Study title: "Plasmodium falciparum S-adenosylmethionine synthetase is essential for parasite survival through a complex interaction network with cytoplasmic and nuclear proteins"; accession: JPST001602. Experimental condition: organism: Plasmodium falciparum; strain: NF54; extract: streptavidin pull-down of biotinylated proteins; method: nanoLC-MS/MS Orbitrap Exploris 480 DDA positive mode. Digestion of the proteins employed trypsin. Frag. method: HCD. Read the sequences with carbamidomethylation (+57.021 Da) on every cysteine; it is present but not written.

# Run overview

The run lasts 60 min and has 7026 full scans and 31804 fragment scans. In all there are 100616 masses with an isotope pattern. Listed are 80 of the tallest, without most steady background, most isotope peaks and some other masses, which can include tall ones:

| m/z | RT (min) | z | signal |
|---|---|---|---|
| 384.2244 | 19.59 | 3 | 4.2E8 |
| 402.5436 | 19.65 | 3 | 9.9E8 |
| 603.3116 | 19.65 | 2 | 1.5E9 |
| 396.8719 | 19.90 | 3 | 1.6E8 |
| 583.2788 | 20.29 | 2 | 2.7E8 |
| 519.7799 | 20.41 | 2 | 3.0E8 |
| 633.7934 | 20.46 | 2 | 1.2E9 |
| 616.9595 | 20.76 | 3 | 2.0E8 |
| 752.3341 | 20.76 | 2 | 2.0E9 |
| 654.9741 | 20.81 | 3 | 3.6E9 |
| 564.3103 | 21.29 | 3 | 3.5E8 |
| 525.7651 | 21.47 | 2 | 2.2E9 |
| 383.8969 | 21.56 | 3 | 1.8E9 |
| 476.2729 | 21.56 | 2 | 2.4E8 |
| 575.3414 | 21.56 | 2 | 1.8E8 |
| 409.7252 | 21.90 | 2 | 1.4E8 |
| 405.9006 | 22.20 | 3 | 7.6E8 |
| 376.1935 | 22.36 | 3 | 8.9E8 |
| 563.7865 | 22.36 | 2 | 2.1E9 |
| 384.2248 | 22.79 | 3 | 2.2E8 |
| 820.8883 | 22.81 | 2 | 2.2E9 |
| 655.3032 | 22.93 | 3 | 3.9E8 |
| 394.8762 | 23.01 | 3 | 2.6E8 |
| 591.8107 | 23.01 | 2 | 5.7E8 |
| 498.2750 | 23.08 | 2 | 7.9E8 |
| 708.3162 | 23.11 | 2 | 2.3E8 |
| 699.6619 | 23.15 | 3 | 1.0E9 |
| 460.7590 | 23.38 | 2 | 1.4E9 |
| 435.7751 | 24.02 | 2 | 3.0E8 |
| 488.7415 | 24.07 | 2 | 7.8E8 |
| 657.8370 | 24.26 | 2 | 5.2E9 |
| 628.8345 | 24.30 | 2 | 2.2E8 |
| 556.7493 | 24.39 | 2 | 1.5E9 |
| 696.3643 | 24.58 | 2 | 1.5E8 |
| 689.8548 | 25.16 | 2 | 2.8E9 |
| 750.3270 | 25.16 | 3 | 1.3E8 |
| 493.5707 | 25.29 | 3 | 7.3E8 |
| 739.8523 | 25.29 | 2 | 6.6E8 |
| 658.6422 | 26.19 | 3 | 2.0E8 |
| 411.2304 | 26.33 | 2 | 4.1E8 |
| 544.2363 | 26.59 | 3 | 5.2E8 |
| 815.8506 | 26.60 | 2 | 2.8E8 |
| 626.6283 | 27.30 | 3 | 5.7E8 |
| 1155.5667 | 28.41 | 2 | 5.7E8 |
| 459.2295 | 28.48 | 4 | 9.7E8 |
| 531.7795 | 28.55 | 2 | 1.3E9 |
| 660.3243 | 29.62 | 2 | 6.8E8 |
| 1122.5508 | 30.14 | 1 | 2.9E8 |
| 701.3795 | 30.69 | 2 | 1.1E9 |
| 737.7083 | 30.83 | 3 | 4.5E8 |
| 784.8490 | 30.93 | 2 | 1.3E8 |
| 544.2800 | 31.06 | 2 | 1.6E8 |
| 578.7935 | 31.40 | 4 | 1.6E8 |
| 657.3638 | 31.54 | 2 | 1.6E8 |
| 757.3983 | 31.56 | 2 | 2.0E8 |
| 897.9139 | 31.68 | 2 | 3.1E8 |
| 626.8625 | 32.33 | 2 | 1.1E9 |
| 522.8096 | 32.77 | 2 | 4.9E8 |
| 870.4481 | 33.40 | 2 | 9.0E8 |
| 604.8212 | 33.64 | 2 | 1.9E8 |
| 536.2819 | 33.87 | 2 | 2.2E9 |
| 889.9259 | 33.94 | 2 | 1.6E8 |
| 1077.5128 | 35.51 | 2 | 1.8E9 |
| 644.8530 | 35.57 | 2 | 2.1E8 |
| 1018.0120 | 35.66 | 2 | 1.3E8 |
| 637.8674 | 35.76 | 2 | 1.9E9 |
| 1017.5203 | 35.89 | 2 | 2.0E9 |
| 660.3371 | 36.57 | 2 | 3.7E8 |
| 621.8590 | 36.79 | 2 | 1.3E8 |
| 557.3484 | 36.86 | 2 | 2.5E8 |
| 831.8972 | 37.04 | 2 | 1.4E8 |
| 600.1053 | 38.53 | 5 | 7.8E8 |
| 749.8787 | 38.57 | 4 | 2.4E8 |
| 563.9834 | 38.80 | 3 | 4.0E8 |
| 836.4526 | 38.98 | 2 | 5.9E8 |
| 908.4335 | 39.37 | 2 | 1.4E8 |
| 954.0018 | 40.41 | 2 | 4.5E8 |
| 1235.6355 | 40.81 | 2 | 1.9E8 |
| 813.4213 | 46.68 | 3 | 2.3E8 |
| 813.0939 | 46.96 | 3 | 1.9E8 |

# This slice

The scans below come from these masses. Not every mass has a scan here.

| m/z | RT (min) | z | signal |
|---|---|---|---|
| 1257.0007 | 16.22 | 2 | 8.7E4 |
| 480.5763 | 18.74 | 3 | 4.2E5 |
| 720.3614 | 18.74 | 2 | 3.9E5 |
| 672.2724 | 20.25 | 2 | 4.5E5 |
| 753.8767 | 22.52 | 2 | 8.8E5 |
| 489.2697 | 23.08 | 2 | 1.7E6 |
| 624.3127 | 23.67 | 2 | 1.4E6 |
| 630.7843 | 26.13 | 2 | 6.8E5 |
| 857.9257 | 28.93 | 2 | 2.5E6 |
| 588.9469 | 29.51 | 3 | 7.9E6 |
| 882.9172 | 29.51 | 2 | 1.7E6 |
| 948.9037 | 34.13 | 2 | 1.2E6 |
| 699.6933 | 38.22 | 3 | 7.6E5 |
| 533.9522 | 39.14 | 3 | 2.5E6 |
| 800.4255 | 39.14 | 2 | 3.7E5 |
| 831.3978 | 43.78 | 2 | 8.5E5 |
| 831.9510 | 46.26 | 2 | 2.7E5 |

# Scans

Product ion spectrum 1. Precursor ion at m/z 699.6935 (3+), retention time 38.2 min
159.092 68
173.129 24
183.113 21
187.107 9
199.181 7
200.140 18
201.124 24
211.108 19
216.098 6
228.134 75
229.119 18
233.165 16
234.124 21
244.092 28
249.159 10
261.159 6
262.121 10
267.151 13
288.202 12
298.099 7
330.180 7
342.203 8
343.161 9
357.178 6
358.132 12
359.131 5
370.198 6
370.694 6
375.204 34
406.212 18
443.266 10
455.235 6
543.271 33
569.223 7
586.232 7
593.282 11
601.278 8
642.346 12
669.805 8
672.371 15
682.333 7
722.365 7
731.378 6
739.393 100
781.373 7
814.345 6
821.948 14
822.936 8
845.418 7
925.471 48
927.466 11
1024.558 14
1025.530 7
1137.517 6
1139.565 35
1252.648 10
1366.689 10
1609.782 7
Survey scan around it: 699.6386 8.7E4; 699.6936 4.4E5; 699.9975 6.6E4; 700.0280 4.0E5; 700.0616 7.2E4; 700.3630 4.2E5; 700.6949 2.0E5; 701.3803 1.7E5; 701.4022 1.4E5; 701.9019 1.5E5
Annotated peaks:
m/z 159.092: immonium W
m/z 200.140: a2+
m/z 201.124: internal-ID-CO
m/z 211.108: b2-NH3+
m/z 216.098: internal-NE-CO
m/z 228.134: b2+
m/z 229.119: internal-ID
m/z 233.165: internal-FL-CO
m/z 234.124: internal-NF-CO
m/z 244.092: internal-NE
m/z 261.159: internal-FL
m/z 262.121: internal-NF
m/z 298.099: internal-HC
m/z 343.161: internal-NID
m/z 357.178: internal-LNE
m/z 370.198: y6++
m/z 375.204: b3+
m/z 406.212: y3+
m/z 543.271: y4+
m/z 642.346: y5+
m/z 722.365: y6-NH3+
m/z 731.378: b6+
m/z 739.393: y6+
m/z 845.418: b7+
m/z 925.471: y7+
m/z 1139.565: y9+
m/z 1252.648: y10+
m/z 1366.689: y11+
m/z 1609.782: y13+
Potential peptides:
* INFLNENIDVWPVHCVK, high, 99%

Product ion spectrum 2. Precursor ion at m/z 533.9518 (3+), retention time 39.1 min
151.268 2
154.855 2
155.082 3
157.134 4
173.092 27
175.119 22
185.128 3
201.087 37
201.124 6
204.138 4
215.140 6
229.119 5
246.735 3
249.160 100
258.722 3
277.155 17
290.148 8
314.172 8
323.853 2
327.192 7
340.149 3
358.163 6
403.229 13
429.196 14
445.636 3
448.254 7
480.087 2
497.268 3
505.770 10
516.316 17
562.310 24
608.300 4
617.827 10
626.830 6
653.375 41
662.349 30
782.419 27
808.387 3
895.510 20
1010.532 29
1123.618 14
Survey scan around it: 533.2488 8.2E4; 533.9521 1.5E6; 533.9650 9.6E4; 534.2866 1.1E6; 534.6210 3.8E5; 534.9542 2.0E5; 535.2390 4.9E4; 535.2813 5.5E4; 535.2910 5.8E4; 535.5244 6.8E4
Annotated peaks:
m/z 157.134: internal-IA-CO
m/z 173.092: internal-AE-CO
m/z 175.119: y1+
m/z 185.128: internal-IA
m/z 201.087: internal-AE
m/z 201.124: internal-LD-CO
m/z 229.119: internal-LD
m/z 249.160: a2+
m/z 277.155: b2+
m/z 290.148: y2+
m/z 314.172: internal-IAE
m/z 327.192: y5++
m/z 340.149: internal-ELD-H2O
m/z 358.163: internal-ELD
m/z 403.229: y3+
m/z 429.196: internal-AELD
m/z 448.254: y7++
m/z 505.770: y8++
m/z 516.316: y4+
m/z 562.310: y9++
m/z 617.827: y10-H2O++
m/z 626.830: y10++
m/z 653.375: y5+
m/z 662.349: y11++
m/z 782.419: y6+
m/z 895.510: y7+
m/z 1010.532: y8+
m/z 1123.618: y9+
Potential peptides:
* YIAELDLEHLLDR, high, 99%

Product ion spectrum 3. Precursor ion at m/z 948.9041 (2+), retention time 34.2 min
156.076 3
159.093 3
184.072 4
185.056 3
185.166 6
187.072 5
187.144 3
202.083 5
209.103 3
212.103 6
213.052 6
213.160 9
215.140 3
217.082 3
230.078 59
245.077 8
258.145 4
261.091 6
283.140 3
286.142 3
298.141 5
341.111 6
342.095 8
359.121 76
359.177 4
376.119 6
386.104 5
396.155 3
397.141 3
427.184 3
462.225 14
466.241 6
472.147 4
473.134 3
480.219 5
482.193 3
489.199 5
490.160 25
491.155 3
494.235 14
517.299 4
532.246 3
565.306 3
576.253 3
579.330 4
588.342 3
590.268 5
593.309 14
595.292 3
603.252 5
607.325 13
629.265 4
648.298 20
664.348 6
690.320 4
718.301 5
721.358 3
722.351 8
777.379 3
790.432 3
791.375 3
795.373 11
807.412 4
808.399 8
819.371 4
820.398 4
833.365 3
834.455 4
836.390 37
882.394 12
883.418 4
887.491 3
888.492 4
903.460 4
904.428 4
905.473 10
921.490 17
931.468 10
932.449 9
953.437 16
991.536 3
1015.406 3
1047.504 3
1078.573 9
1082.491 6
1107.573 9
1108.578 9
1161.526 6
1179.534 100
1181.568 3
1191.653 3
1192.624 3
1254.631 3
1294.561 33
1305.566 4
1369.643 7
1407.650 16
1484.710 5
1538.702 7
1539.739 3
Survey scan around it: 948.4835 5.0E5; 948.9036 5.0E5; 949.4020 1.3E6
Annotated peaks:
m/z 159.093: immonium W
m/z 187.072: internal-GE
m/z 202.083: a2+
m/z 213.052: b2-NH3+
m/z 217.082: internal-DE-CO
m/z 230.078: b2+
m/z 245.077: internal-DE
m/z 258.145: y2-H2O+
m/z 261.091: internal-EM
m/z 298.141: internal-PEA
m/z 341.111: b3-H2O+
m/z 342.095: b3-NH3+
m/z 359.121: b3+
m/z 376.119: internal-DEM
m/z 462.225: y4+
m/z 472.147: b4-H2O+
m/z 473.134: b4-NH3+
m/z 489.199: internal-DEML
m/z 490.160: b4+
m/z 590.268: y10++
m/z 603.252: b5+
m/z 648.298: y5+
m/z 795.373: y6+
m/z 882.394: y7+
m/z 953.437: y8+
m/z 1015.406: b9+
m/z 1082.491: y9+
m/z 1161.526: y10-H2O+
m/z 1179.534: y10+
m/z 1294.561: y11+
m/z 1407.650: y12+
m/z 1538.702: y13+
Potential peptides:
* NDEMLDPEASFWGEEK, high, 99%

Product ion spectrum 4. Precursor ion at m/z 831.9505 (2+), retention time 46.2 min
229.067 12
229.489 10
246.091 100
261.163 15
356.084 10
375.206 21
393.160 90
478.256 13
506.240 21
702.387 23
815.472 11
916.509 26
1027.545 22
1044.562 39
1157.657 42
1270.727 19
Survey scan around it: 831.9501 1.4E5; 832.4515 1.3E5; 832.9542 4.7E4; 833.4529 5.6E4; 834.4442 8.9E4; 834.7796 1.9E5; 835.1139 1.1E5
Annotated peaks:
m/z 229.067: b2-NH3+
m/z 246.091: b2+
m/z 375.206: internal-NFL
m/z 393.160: b3+
m/z 506.240: b4+
m/z 702.387: y6+
m/z 815.472: y7+
m/z 916.509: y8+
m/z 1027.545: y9-NH3+
m/z 1044.562: y9+
m/z 1157.657: y10+
m/z 1270.727: y11+
Potential peptides:
* MNFLIQTINNLVDK, high, 99%

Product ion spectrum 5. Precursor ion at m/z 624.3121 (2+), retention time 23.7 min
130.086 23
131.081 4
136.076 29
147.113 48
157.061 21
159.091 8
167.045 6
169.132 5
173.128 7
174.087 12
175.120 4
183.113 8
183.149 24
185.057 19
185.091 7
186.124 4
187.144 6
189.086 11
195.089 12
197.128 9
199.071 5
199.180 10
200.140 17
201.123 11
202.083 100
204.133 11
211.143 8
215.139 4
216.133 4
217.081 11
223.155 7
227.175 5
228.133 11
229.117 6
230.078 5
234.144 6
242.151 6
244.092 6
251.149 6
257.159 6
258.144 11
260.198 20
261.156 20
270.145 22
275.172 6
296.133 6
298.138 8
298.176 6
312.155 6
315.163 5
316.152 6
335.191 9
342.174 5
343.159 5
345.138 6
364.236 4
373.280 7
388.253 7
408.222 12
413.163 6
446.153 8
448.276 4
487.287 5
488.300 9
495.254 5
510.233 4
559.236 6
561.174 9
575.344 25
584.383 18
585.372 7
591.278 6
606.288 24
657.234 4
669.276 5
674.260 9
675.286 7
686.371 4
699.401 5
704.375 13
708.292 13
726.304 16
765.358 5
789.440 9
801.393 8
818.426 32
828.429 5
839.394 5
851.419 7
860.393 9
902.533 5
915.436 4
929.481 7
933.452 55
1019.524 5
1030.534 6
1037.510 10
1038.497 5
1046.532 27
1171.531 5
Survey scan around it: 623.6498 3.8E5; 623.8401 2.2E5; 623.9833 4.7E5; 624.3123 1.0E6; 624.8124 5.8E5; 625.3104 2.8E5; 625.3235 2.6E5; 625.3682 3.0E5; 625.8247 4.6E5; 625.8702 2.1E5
Annotated peaks:
m/z 130.086: y1-NH3+
m/z 147.113: y1+
m/z 174.087: a2+
m/z 185.057: b2-NH3+
m/z 202.083: b2+
m/z 260.198: y2+
m/z 298.138: b3-NH3+
m/z 315.163: b3+
m/z 316.152: internal-SDI
m/z 343.159: internal-NLD
m/z 373.280: y3+
m/z 413.163: b4-NH3+
m/z 446.153: internal-DNES
m/z 488.300: y4+
m/z 575.344: y5+
m/z 686.371: y6-H2O+
m/z 704.375: y6+
m/z 801.393: y7-NH3+
m/z 818.426: y7+
m/z 915.436: y8-H2O+
m/z 933.452: y8+
m/z 1046.532: y9+
Potential peptides:
* SNLDNESDILK, high, 99%
Probable second peptide in the scan: GHTVDSELTTEDPVIQK, 3+, precursor 623.65. Ions: b2+ 195.089, y2+ 275.172, b3+ 296.133, y3+ 388.253, b5+ 510.233, y6+ 699.401, b7+ 726.304, b8+ 839.394, y9+ 1030.534

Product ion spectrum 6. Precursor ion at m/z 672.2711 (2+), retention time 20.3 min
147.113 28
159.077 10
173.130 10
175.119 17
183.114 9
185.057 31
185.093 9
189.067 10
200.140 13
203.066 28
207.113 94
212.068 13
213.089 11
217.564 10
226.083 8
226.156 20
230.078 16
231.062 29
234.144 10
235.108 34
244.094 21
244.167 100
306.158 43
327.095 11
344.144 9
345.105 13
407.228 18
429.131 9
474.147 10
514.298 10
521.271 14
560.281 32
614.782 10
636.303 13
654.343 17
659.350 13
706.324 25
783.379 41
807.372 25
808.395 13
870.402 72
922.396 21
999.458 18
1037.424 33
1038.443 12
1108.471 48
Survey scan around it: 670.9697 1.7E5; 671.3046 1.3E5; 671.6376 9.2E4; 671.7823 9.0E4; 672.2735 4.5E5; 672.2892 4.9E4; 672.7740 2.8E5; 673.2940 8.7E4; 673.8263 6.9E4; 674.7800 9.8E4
Annotated peaks:
m/z 147.113: y1+
m/z 203.066: a2+
m/z 226.156: y2-H2O+
m/z 231.062: b2+
m/z 244.167: y2+
m/z 327.095: b3-H2O+
m/z 345.105: b3+
m/z 407.228: y3+
m/z 474.147: b4+
m/z 521.271: y4+
m/z 636.303: y5+
m/z 783.379: y6+
m/z 870.402: y7+
m/z 999.458: y8+
Potential peptides:
* DDNESFDNYPK, fairly high, 90%
Probable second peptide in the scan: AYADDTGVEDMR, 2+, precursor 671.78. Ions: y1+ 175.119, b2+ 235.108, y2+ 306.158, y6+ 706.324, y7+ 807.372, y8+ 922.396, y9+ 1037.424

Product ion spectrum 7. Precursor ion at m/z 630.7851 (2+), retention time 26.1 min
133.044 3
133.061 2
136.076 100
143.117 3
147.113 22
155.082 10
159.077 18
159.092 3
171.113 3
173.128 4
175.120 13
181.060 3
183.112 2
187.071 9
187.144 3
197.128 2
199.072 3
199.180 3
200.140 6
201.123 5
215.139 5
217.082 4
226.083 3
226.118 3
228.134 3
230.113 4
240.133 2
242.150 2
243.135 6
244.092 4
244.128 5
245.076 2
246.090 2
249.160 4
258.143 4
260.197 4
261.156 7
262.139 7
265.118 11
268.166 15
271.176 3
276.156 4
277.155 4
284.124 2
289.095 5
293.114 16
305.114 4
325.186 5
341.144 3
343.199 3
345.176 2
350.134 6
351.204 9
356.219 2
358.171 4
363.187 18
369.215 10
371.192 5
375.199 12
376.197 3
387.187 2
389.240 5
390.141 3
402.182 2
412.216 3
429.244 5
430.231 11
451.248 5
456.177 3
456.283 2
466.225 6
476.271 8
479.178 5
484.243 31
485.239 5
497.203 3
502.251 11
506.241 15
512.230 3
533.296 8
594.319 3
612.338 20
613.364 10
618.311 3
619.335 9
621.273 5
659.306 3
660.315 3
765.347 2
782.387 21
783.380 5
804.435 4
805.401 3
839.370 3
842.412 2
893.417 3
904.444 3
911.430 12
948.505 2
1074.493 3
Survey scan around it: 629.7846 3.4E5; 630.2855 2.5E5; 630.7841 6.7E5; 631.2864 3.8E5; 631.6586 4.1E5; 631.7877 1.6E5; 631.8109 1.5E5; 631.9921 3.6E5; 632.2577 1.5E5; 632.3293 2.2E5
Annotated peaks:
m/z 136.076: immonium Y
m/z 147.113: y1+
m/z 159.077: a2+
m/z 187.071: b2+
m/z 244.128: y2-NH3+
m/z 261.156: y2+
m/z 350.134: b3+
m/z 358.171: y3-NH3+
m/z 375.199: y3+
m/z 456.177: internal-YEY
m/z 479.178: b4+
m/z 506.241: y4+
m/z 782.387: y6+
m/z 893.417: y7-H2O+
m/z 911.430: y7+
m/z 1074.493: y8+
Potential peptides:
* DAYEYLMNNK, high, 99%

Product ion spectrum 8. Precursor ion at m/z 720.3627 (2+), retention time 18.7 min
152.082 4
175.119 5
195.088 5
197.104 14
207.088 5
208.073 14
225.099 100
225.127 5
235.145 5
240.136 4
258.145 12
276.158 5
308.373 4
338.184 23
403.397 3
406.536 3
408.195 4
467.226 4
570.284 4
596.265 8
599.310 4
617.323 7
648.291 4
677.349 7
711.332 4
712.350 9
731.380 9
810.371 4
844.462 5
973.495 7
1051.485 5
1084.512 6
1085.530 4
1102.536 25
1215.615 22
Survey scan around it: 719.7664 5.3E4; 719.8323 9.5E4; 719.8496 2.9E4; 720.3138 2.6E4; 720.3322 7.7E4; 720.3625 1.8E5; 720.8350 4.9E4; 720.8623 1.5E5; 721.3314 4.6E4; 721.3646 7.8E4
Annotated peaks:
m/z 197.104: a2+
m/z 207.088: b2-H2O+
m/z 225.099: b2+
m/z 258.145: y2-H2O+
m/z 276.158: y2+
m/z 338.184: b3+
m/z 467.226: b4+
m/z 596.265: b5+
m/z 599.310: y5-H2O+
m/z 617.323: y5+
m/z 731.380: y6+
m/z 844.462: y7+
m/z 973.495: y8+
m/z 1051.485: b9+
m/z 1084.512: y9-H2O+
m/z 1085.530: y9-NH3+
m/z 1102.536: y9+
m/z 1215.615: y10+
Potential peptides:
* SHIEELNNNIEK, high, 99%

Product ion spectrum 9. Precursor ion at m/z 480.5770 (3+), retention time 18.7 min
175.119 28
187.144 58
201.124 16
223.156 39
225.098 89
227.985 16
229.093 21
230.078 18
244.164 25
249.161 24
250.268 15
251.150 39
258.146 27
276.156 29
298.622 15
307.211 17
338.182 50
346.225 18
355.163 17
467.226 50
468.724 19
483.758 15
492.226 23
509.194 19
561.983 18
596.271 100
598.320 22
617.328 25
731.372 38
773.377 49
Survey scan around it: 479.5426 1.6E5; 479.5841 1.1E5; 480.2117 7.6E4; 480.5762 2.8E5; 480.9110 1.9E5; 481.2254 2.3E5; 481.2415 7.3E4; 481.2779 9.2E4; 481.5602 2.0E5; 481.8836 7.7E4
Same neutral mass as scan 8, at another charge and at about the same time. Shared peaks include that scan's b2+, b3+, b4+, b5+, y2+, y5+ and y6+.
Annotated peaks:
m/z 223.156: internal-HI-CO
m/z 225.098: b2+
m/z 229.093: internal-NN
m/z 251.150: internal-HI
m/z 258.146: y2-H2O+
m/z 276.156: y2+
m/z 338.182: b3+
m/z 467.226: b4+
m/z 596.271: b5+
m/z 617.328: y5+
m/z 731.372: y6+
Potential peptides:
* SHIEELNNNIEK, high, 99%

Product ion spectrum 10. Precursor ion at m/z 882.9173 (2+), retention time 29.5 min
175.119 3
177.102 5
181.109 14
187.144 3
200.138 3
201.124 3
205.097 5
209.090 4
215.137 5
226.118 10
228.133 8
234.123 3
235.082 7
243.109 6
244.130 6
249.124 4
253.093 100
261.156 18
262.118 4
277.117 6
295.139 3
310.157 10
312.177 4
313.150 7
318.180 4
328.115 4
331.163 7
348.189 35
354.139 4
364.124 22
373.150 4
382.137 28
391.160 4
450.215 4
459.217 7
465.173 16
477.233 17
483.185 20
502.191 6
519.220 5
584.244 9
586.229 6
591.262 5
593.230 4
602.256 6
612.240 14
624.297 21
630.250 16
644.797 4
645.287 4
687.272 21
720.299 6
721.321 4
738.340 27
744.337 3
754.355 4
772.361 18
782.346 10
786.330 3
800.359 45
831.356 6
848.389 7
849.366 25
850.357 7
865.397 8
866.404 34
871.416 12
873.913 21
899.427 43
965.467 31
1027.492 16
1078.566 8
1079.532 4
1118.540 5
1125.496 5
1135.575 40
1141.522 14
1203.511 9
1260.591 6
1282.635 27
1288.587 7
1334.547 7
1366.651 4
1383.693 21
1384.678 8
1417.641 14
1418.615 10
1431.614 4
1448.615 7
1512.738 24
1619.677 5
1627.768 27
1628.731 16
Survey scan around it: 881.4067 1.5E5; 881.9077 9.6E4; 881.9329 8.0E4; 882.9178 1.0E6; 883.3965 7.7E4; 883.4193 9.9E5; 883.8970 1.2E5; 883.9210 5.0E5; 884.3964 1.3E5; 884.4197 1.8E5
Annotated peaks:
m/z 177.102: internal-FG-CO
m/z 200.138: internal-VQ-CO
m/z 205.097: internal-FG
m/z 228.133: internal-VQ
m/z 234.123: internal-NF-CO
m/z 235.082: b2-H2O+
m/z 243.109: internal-QN
m/z 244.130: y2-NH3+
m/z 249.124: internal-TF
m/z 253.093: b2+
m/z 261.156: y2+
m/z 262.118: internal-NF
m/z 277.117: internal-FE
m/z 318.180: internal-FGL
m/z 331.163: y3-NH3+
m/z 348.189: y3+
m/z 354.139: a3+
m/z 364.124: b3-H2O+
m/z 373.150: internal-NFE-H2O
m/z 382.137: b3+
m/z 391.160: internal-NFE
m/z 450.215: b8++
m/z 459.217: y4-H2O+
m/z 465.173: b4-H2O+
m/z 477.233: y4+
m/z 483.185: b4+
m/z 519.220: internal-QNFE
m/z 602.256: a5+
m/z 612.240: b5-H2O+
m/z 624.297: y5+
m/z 630.250: b5+
m/z 644.797: b11++
m/z 687.272: b6+
m/z 721.321: y6-NH3+
m/z 738.340: y6+
m/z 744.337: b13-NH3++
m/z 772.361: a7+
m/z 782.346: b7-H2O+
m/z 800.359: b7+
m/z 848.389: y7-H2O+
m/z 849.366: y7-NH3+
m/z 866.404: y7+
m/z 873.913: precursor-H2O++
m/z 899.427: b8+
m/z 965.467: y8+
m/z 1027.492: b9+
m/z 1078.566: y9+
m/z 1118.540: y10-NH3+
m/z 1135.575: y10+
m/z 1141.522: b10+
m/z 1282.635: y11+
m/z 1288.587: b11+
m/z 1366.651: y12-NH3+
m/z 1383.693: y12+
m/z 1417.641: b12+
m/z 1512.738: y13+
m/z 1627.768: y14+
Potential peptides:
* HDETFGLVQNFESNK, high, 99%

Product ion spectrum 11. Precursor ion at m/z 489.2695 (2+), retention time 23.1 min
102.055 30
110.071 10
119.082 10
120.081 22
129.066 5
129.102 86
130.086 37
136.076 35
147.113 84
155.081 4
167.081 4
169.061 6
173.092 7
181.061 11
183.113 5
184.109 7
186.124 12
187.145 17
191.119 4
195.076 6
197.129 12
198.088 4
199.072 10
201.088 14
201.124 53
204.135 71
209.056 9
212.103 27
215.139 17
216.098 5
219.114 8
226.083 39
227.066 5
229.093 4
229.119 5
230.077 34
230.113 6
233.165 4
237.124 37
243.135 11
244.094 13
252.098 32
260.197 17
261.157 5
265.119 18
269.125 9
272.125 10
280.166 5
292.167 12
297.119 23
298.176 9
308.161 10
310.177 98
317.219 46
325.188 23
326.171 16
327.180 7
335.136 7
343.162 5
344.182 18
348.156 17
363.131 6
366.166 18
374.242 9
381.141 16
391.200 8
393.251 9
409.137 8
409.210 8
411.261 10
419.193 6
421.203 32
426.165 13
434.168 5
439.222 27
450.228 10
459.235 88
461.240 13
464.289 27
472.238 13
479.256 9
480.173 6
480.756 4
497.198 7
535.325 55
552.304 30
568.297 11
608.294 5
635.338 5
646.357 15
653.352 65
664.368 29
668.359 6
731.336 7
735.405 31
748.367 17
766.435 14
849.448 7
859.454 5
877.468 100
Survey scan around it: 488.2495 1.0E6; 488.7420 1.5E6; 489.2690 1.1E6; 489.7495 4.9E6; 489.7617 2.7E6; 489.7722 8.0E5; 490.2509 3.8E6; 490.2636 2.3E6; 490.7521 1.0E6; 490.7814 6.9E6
Annotated peaks: nothing assigned
Potential peptides: no confident match
Seems to contain ions of: ENAEAFLGK, 2+, precursor 489.75. Ions: y1+ 147.113, y2+ 204.135, b2+ 244.094, y3+ 317.219, y4+ 464.289, y5+ 535.325, y6+ 664.368, y7+ 735.405, y8+ 849.448

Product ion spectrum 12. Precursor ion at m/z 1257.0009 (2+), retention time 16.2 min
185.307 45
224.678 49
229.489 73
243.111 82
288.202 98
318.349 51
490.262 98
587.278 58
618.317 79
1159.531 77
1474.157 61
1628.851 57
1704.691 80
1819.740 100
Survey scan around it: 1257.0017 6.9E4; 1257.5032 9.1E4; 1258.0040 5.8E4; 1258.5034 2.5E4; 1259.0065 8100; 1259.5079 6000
Annotated peaks:
m/z 243.111: b2+
m/z 288.202: y2+
m/z 490.262: y4+
m/z 618.317: y5+
m/z 1704.691: y14+
m/z 1819.740: y15+
Potential peptides:
* NQCQYDENDQNDQNEQSDLR, fairly high, 90%

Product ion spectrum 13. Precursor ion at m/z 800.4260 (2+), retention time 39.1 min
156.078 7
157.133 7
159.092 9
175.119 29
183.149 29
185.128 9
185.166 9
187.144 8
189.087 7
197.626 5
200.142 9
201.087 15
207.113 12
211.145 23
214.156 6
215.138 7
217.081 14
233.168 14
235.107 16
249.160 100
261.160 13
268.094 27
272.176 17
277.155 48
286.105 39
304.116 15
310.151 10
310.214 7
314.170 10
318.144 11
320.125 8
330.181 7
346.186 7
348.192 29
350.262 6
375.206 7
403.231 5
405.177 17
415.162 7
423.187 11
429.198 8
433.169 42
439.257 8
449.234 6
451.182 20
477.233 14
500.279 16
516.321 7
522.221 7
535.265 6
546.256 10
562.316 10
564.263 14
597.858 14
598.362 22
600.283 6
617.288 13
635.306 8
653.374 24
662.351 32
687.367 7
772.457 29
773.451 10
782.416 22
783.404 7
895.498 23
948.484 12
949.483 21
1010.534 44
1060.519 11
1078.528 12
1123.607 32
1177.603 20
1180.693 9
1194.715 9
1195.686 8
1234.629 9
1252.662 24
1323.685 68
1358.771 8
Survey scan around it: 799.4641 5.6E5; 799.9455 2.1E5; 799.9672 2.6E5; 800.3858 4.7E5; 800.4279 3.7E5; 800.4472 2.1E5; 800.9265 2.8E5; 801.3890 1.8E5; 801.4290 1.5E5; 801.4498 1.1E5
The same neutral mass as scan 2, at another charge and at about the same time. Recurring here: that scan's y4+, y5+, y6+, y7+, y8+, y9+, y9++ and y11++.
Annotated peaks:
m/z 157.133: internal-IA-CO
m/z 175.119: y1+
m/z 185.128: internal-IA
m/z 201.087: internal-AE
m/z 249.160: a2+
m/z 277.155: b2+
m/z 314.170: internal-IAE
m/z 330.181: b3-H2O+
m/z 348.192: b3+
m/z 403.231: y3+
m/z 429.198: internal-AELD
m/z 439.257: y7-H2O++
m/z 477.233: b4+
m/z 516.321: y4+
m/z 562.316: y9++
m/z 653.374: y5+
m/z 662.351: y11++
m/z 782.416: y6+
m/z 895.498: y7+
m/z 1010.534: y8+
m/z 1123.607: y9+
m/z 1234.629: y10-H2O+
m/z 1252.662: y10+
m/z 1323.685: y11+
Potential peptides:
* YIAELDLEHLLDR, high, 99%

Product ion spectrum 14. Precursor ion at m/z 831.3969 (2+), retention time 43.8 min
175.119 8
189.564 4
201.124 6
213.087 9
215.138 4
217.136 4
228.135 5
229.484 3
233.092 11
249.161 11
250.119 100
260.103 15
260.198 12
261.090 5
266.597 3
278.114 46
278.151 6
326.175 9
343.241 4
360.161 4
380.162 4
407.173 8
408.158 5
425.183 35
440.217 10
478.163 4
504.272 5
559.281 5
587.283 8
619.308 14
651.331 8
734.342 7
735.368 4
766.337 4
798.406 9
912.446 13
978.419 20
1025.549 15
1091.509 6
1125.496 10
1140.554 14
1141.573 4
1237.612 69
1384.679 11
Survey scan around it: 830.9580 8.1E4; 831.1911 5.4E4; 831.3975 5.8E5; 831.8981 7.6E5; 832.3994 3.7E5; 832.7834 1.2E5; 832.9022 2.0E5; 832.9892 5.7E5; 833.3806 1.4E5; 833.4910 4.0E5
Annotated peaks:
m/z 213.087: internal-PD
m/z 228.135: internal-IN
m/z 250.119: a2+
m/z 260.103: b2-H2O+
m/z 260.198: y2+
m/z 261.090: b2-NH3+
m/z 278.114: b2+
m/z 407.173: b3-H2O+
m/z 408.158: b3-NH3+
m/z 425.183: b3+
m/z 440.217: internal-PDIN
m/z 504.272: y4+
m/z 587.283: internal-PDINF
m/z 619.308: y10++
m/z 651.331: y5+
m/z 798.406: y6+
m/z 912.446: y7+
m/z 1140.554: y9+
m/z 1237.612: y10+
m/z 1384.679: y11+
Potential peptides:
* NYFPDINFFEDIK, high, 99%

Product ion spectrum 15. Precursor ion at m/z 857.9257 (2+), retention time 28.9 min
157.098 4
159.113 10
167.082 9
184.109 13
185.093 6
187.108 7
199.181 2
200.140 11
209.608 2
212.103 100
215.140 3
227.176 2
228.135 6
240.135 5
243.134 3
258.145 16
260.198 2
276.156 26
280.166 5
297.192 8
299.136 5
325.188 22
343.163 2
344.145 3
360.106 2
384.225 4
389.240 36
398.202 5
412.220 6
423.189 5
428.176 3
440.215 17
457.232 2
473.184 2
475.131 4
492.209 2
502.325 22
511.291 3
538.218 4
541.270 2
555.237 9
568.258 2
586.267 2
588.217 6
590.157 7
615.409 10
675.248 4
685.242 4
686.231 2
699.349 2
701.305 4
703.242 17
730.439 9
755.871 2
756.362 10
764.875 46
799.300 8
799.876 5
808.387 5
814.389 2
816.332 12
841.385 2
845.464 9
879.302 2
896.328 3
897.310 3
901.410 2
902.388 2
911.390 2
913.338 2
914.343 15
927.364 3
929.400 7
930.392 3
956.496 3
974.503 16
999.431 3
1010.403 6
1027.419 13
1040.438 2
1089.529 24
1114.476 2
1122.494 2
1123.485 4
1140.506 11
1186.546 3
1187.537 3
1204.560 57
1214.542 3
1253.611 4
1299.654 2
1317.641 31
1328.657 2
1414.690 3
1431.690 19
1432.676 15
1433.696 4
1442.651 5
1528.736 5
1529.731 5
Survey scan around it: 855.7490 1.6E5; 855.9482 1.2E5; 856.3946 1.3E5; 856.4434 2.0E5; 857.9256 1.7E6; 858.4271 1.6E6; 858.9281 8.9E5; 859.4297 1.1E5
Annotated peaks:
m/z 157.098: internal-SP-CO
m/z 159.113: a2+
m/z 167.082: internal-SP-H2O
m/z 184.109: internal-PN-CO
m/z 185.093: internal-SP
m/z 187.108: b2+
m/z 199.181: internal-II-CO
m/z 200.140: internal-NI-CO
m/z 212.103: internal-PN
m/z 215.140: internal-IE-CO
m/z 227.176: internal-II
m/z 228.135: internal-NI
m/z 243.134: internal-IE
m/z 258.145: y2-H2O+
m/z 276.156: y2+
m/z 299.136: internal-SPN
m/z 325.188: internal-PNI
m/z 343.163: internal-NID
m/z 344.145: internal-IDD
m/z 360.106: internal-DDE
m/z 389.240: y3+
m/z 398.202: b4+
m/z 412.220: internal-SPNI
m/z 440.215: internal-PNID
m/z 457.232: internal-DDII
m/z 475.131: internal-DDED
m/z 502.325: y4+
m/z 511.291: b5+
m/z 615.409: y5+
m/z 730.439: y6+
m/z 755.871: y13-H2O++
m/z 756.362: y13-NH3++
m/z 764.875: y13++
m/z 799.876: y14-NH3++
m/z 808.387: y14++
m/z 845.464: y7+
m/z 956.496: y8-H2O+
m/z 974.503: y8+
m/z 1089.529: y9+
m/z 1186.546: y10-H2O+
m/z 1187.537: y10-NH3+
m/z 1204.560: y10+
m/z 1317.641: y11+
m/z 1431.690: y12+
m/z 1528.736: y13+
m/z 1529.731: y13+ M+1
Potential peptides:
* VSPNIDDEDDIIIEK, high, 99%

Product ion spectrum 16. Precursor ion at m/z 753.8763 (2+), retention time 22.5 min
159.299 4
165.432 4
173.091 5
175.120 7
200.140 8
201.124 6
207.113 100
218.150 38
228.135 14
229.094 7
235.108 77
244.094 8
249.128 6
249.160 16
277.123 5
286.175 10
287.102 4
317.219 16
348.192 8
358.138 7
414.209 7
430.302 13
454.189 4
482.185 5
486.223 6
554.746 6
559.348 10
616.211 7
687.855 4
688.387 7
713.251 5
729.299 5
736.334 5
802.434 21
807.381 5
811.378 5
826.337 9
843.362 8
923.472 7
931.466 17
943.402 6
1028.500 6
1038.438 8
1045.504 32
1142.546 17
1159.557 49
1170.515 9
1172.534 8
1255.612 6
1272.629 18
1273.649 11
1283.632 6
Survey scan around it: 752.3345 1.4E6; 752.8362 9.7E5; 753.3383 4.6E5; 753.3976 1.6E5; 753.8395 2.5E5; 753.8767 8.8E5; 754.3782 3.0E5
Annotated peaks:
m/z 200.140: y2-H2O+
m/z 201.124: y2-NH3+
m/z 207.113: a2+
m/z 218.150: y2+
m/z 228.135: internal-IN
m/z 229.094: internal-NN
m/z 235.108: b2+
m/z 244.094: internal-NE
m/z 317.219: y3+
m/z 348.192: b3+
m/z 358.138: internal-NNE
m/z 430.302: y4+
m/z 486.223: internal-NEEL
m/z 559.348: y5+
m/z 688.387: y6+
m/z 802.434: y7+
m/z 931.466: y8+
m/z 1028.500: y9-NH3+
m/z 1045.504: y9+
m/z 1142.546: y10-NH3+
m/z 1159.557: y10+
m/z 1172.534: b10-H2O+
m/z 1255.612: y11-NH3+
m/z 1272.629: y11+
Potential peptides:
* AYINNENEELVAK, high, 99%

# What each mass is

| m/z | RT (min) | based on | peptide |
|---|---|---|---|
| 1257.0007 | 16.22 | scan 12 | NQCQYDENDQNDQNEQSDLR |
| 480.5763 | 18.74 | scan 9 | SHIEELNNNIEK |
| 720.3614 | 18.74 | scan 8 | SHIEELNNNIEK |
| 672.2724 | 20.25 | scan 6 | DDNESFDNYPK |
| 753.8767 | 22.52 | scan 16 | AYINNENEELVAK |
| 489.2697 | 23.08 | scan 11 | unknown |
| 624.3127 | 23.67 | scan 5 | SNLDNESDILK |
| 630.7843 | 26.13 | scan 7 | DAYEYLMNNK |
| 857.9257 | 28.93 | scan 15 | VSPNIDDEDDIIIEK |
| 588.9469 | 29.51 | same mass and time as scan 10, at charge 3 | HDETFGLVQNFESNK |
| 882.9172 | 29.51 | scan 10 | HDETFGLVQNFESNK |
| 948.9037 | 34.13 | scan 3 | NDEMLDPEASFWGEEK |
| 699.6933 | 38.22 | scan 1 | INFLNENIDVWPVHCVK |
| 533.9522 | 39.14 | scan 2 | YIAELDLEHLLDR |
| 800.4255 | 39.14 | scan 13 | YIAELDLEHLLDR |
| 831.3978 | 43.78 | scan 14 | NYFPDINFFEDIK |
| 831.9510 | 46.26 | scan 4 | MNFLIQTINNLVDK |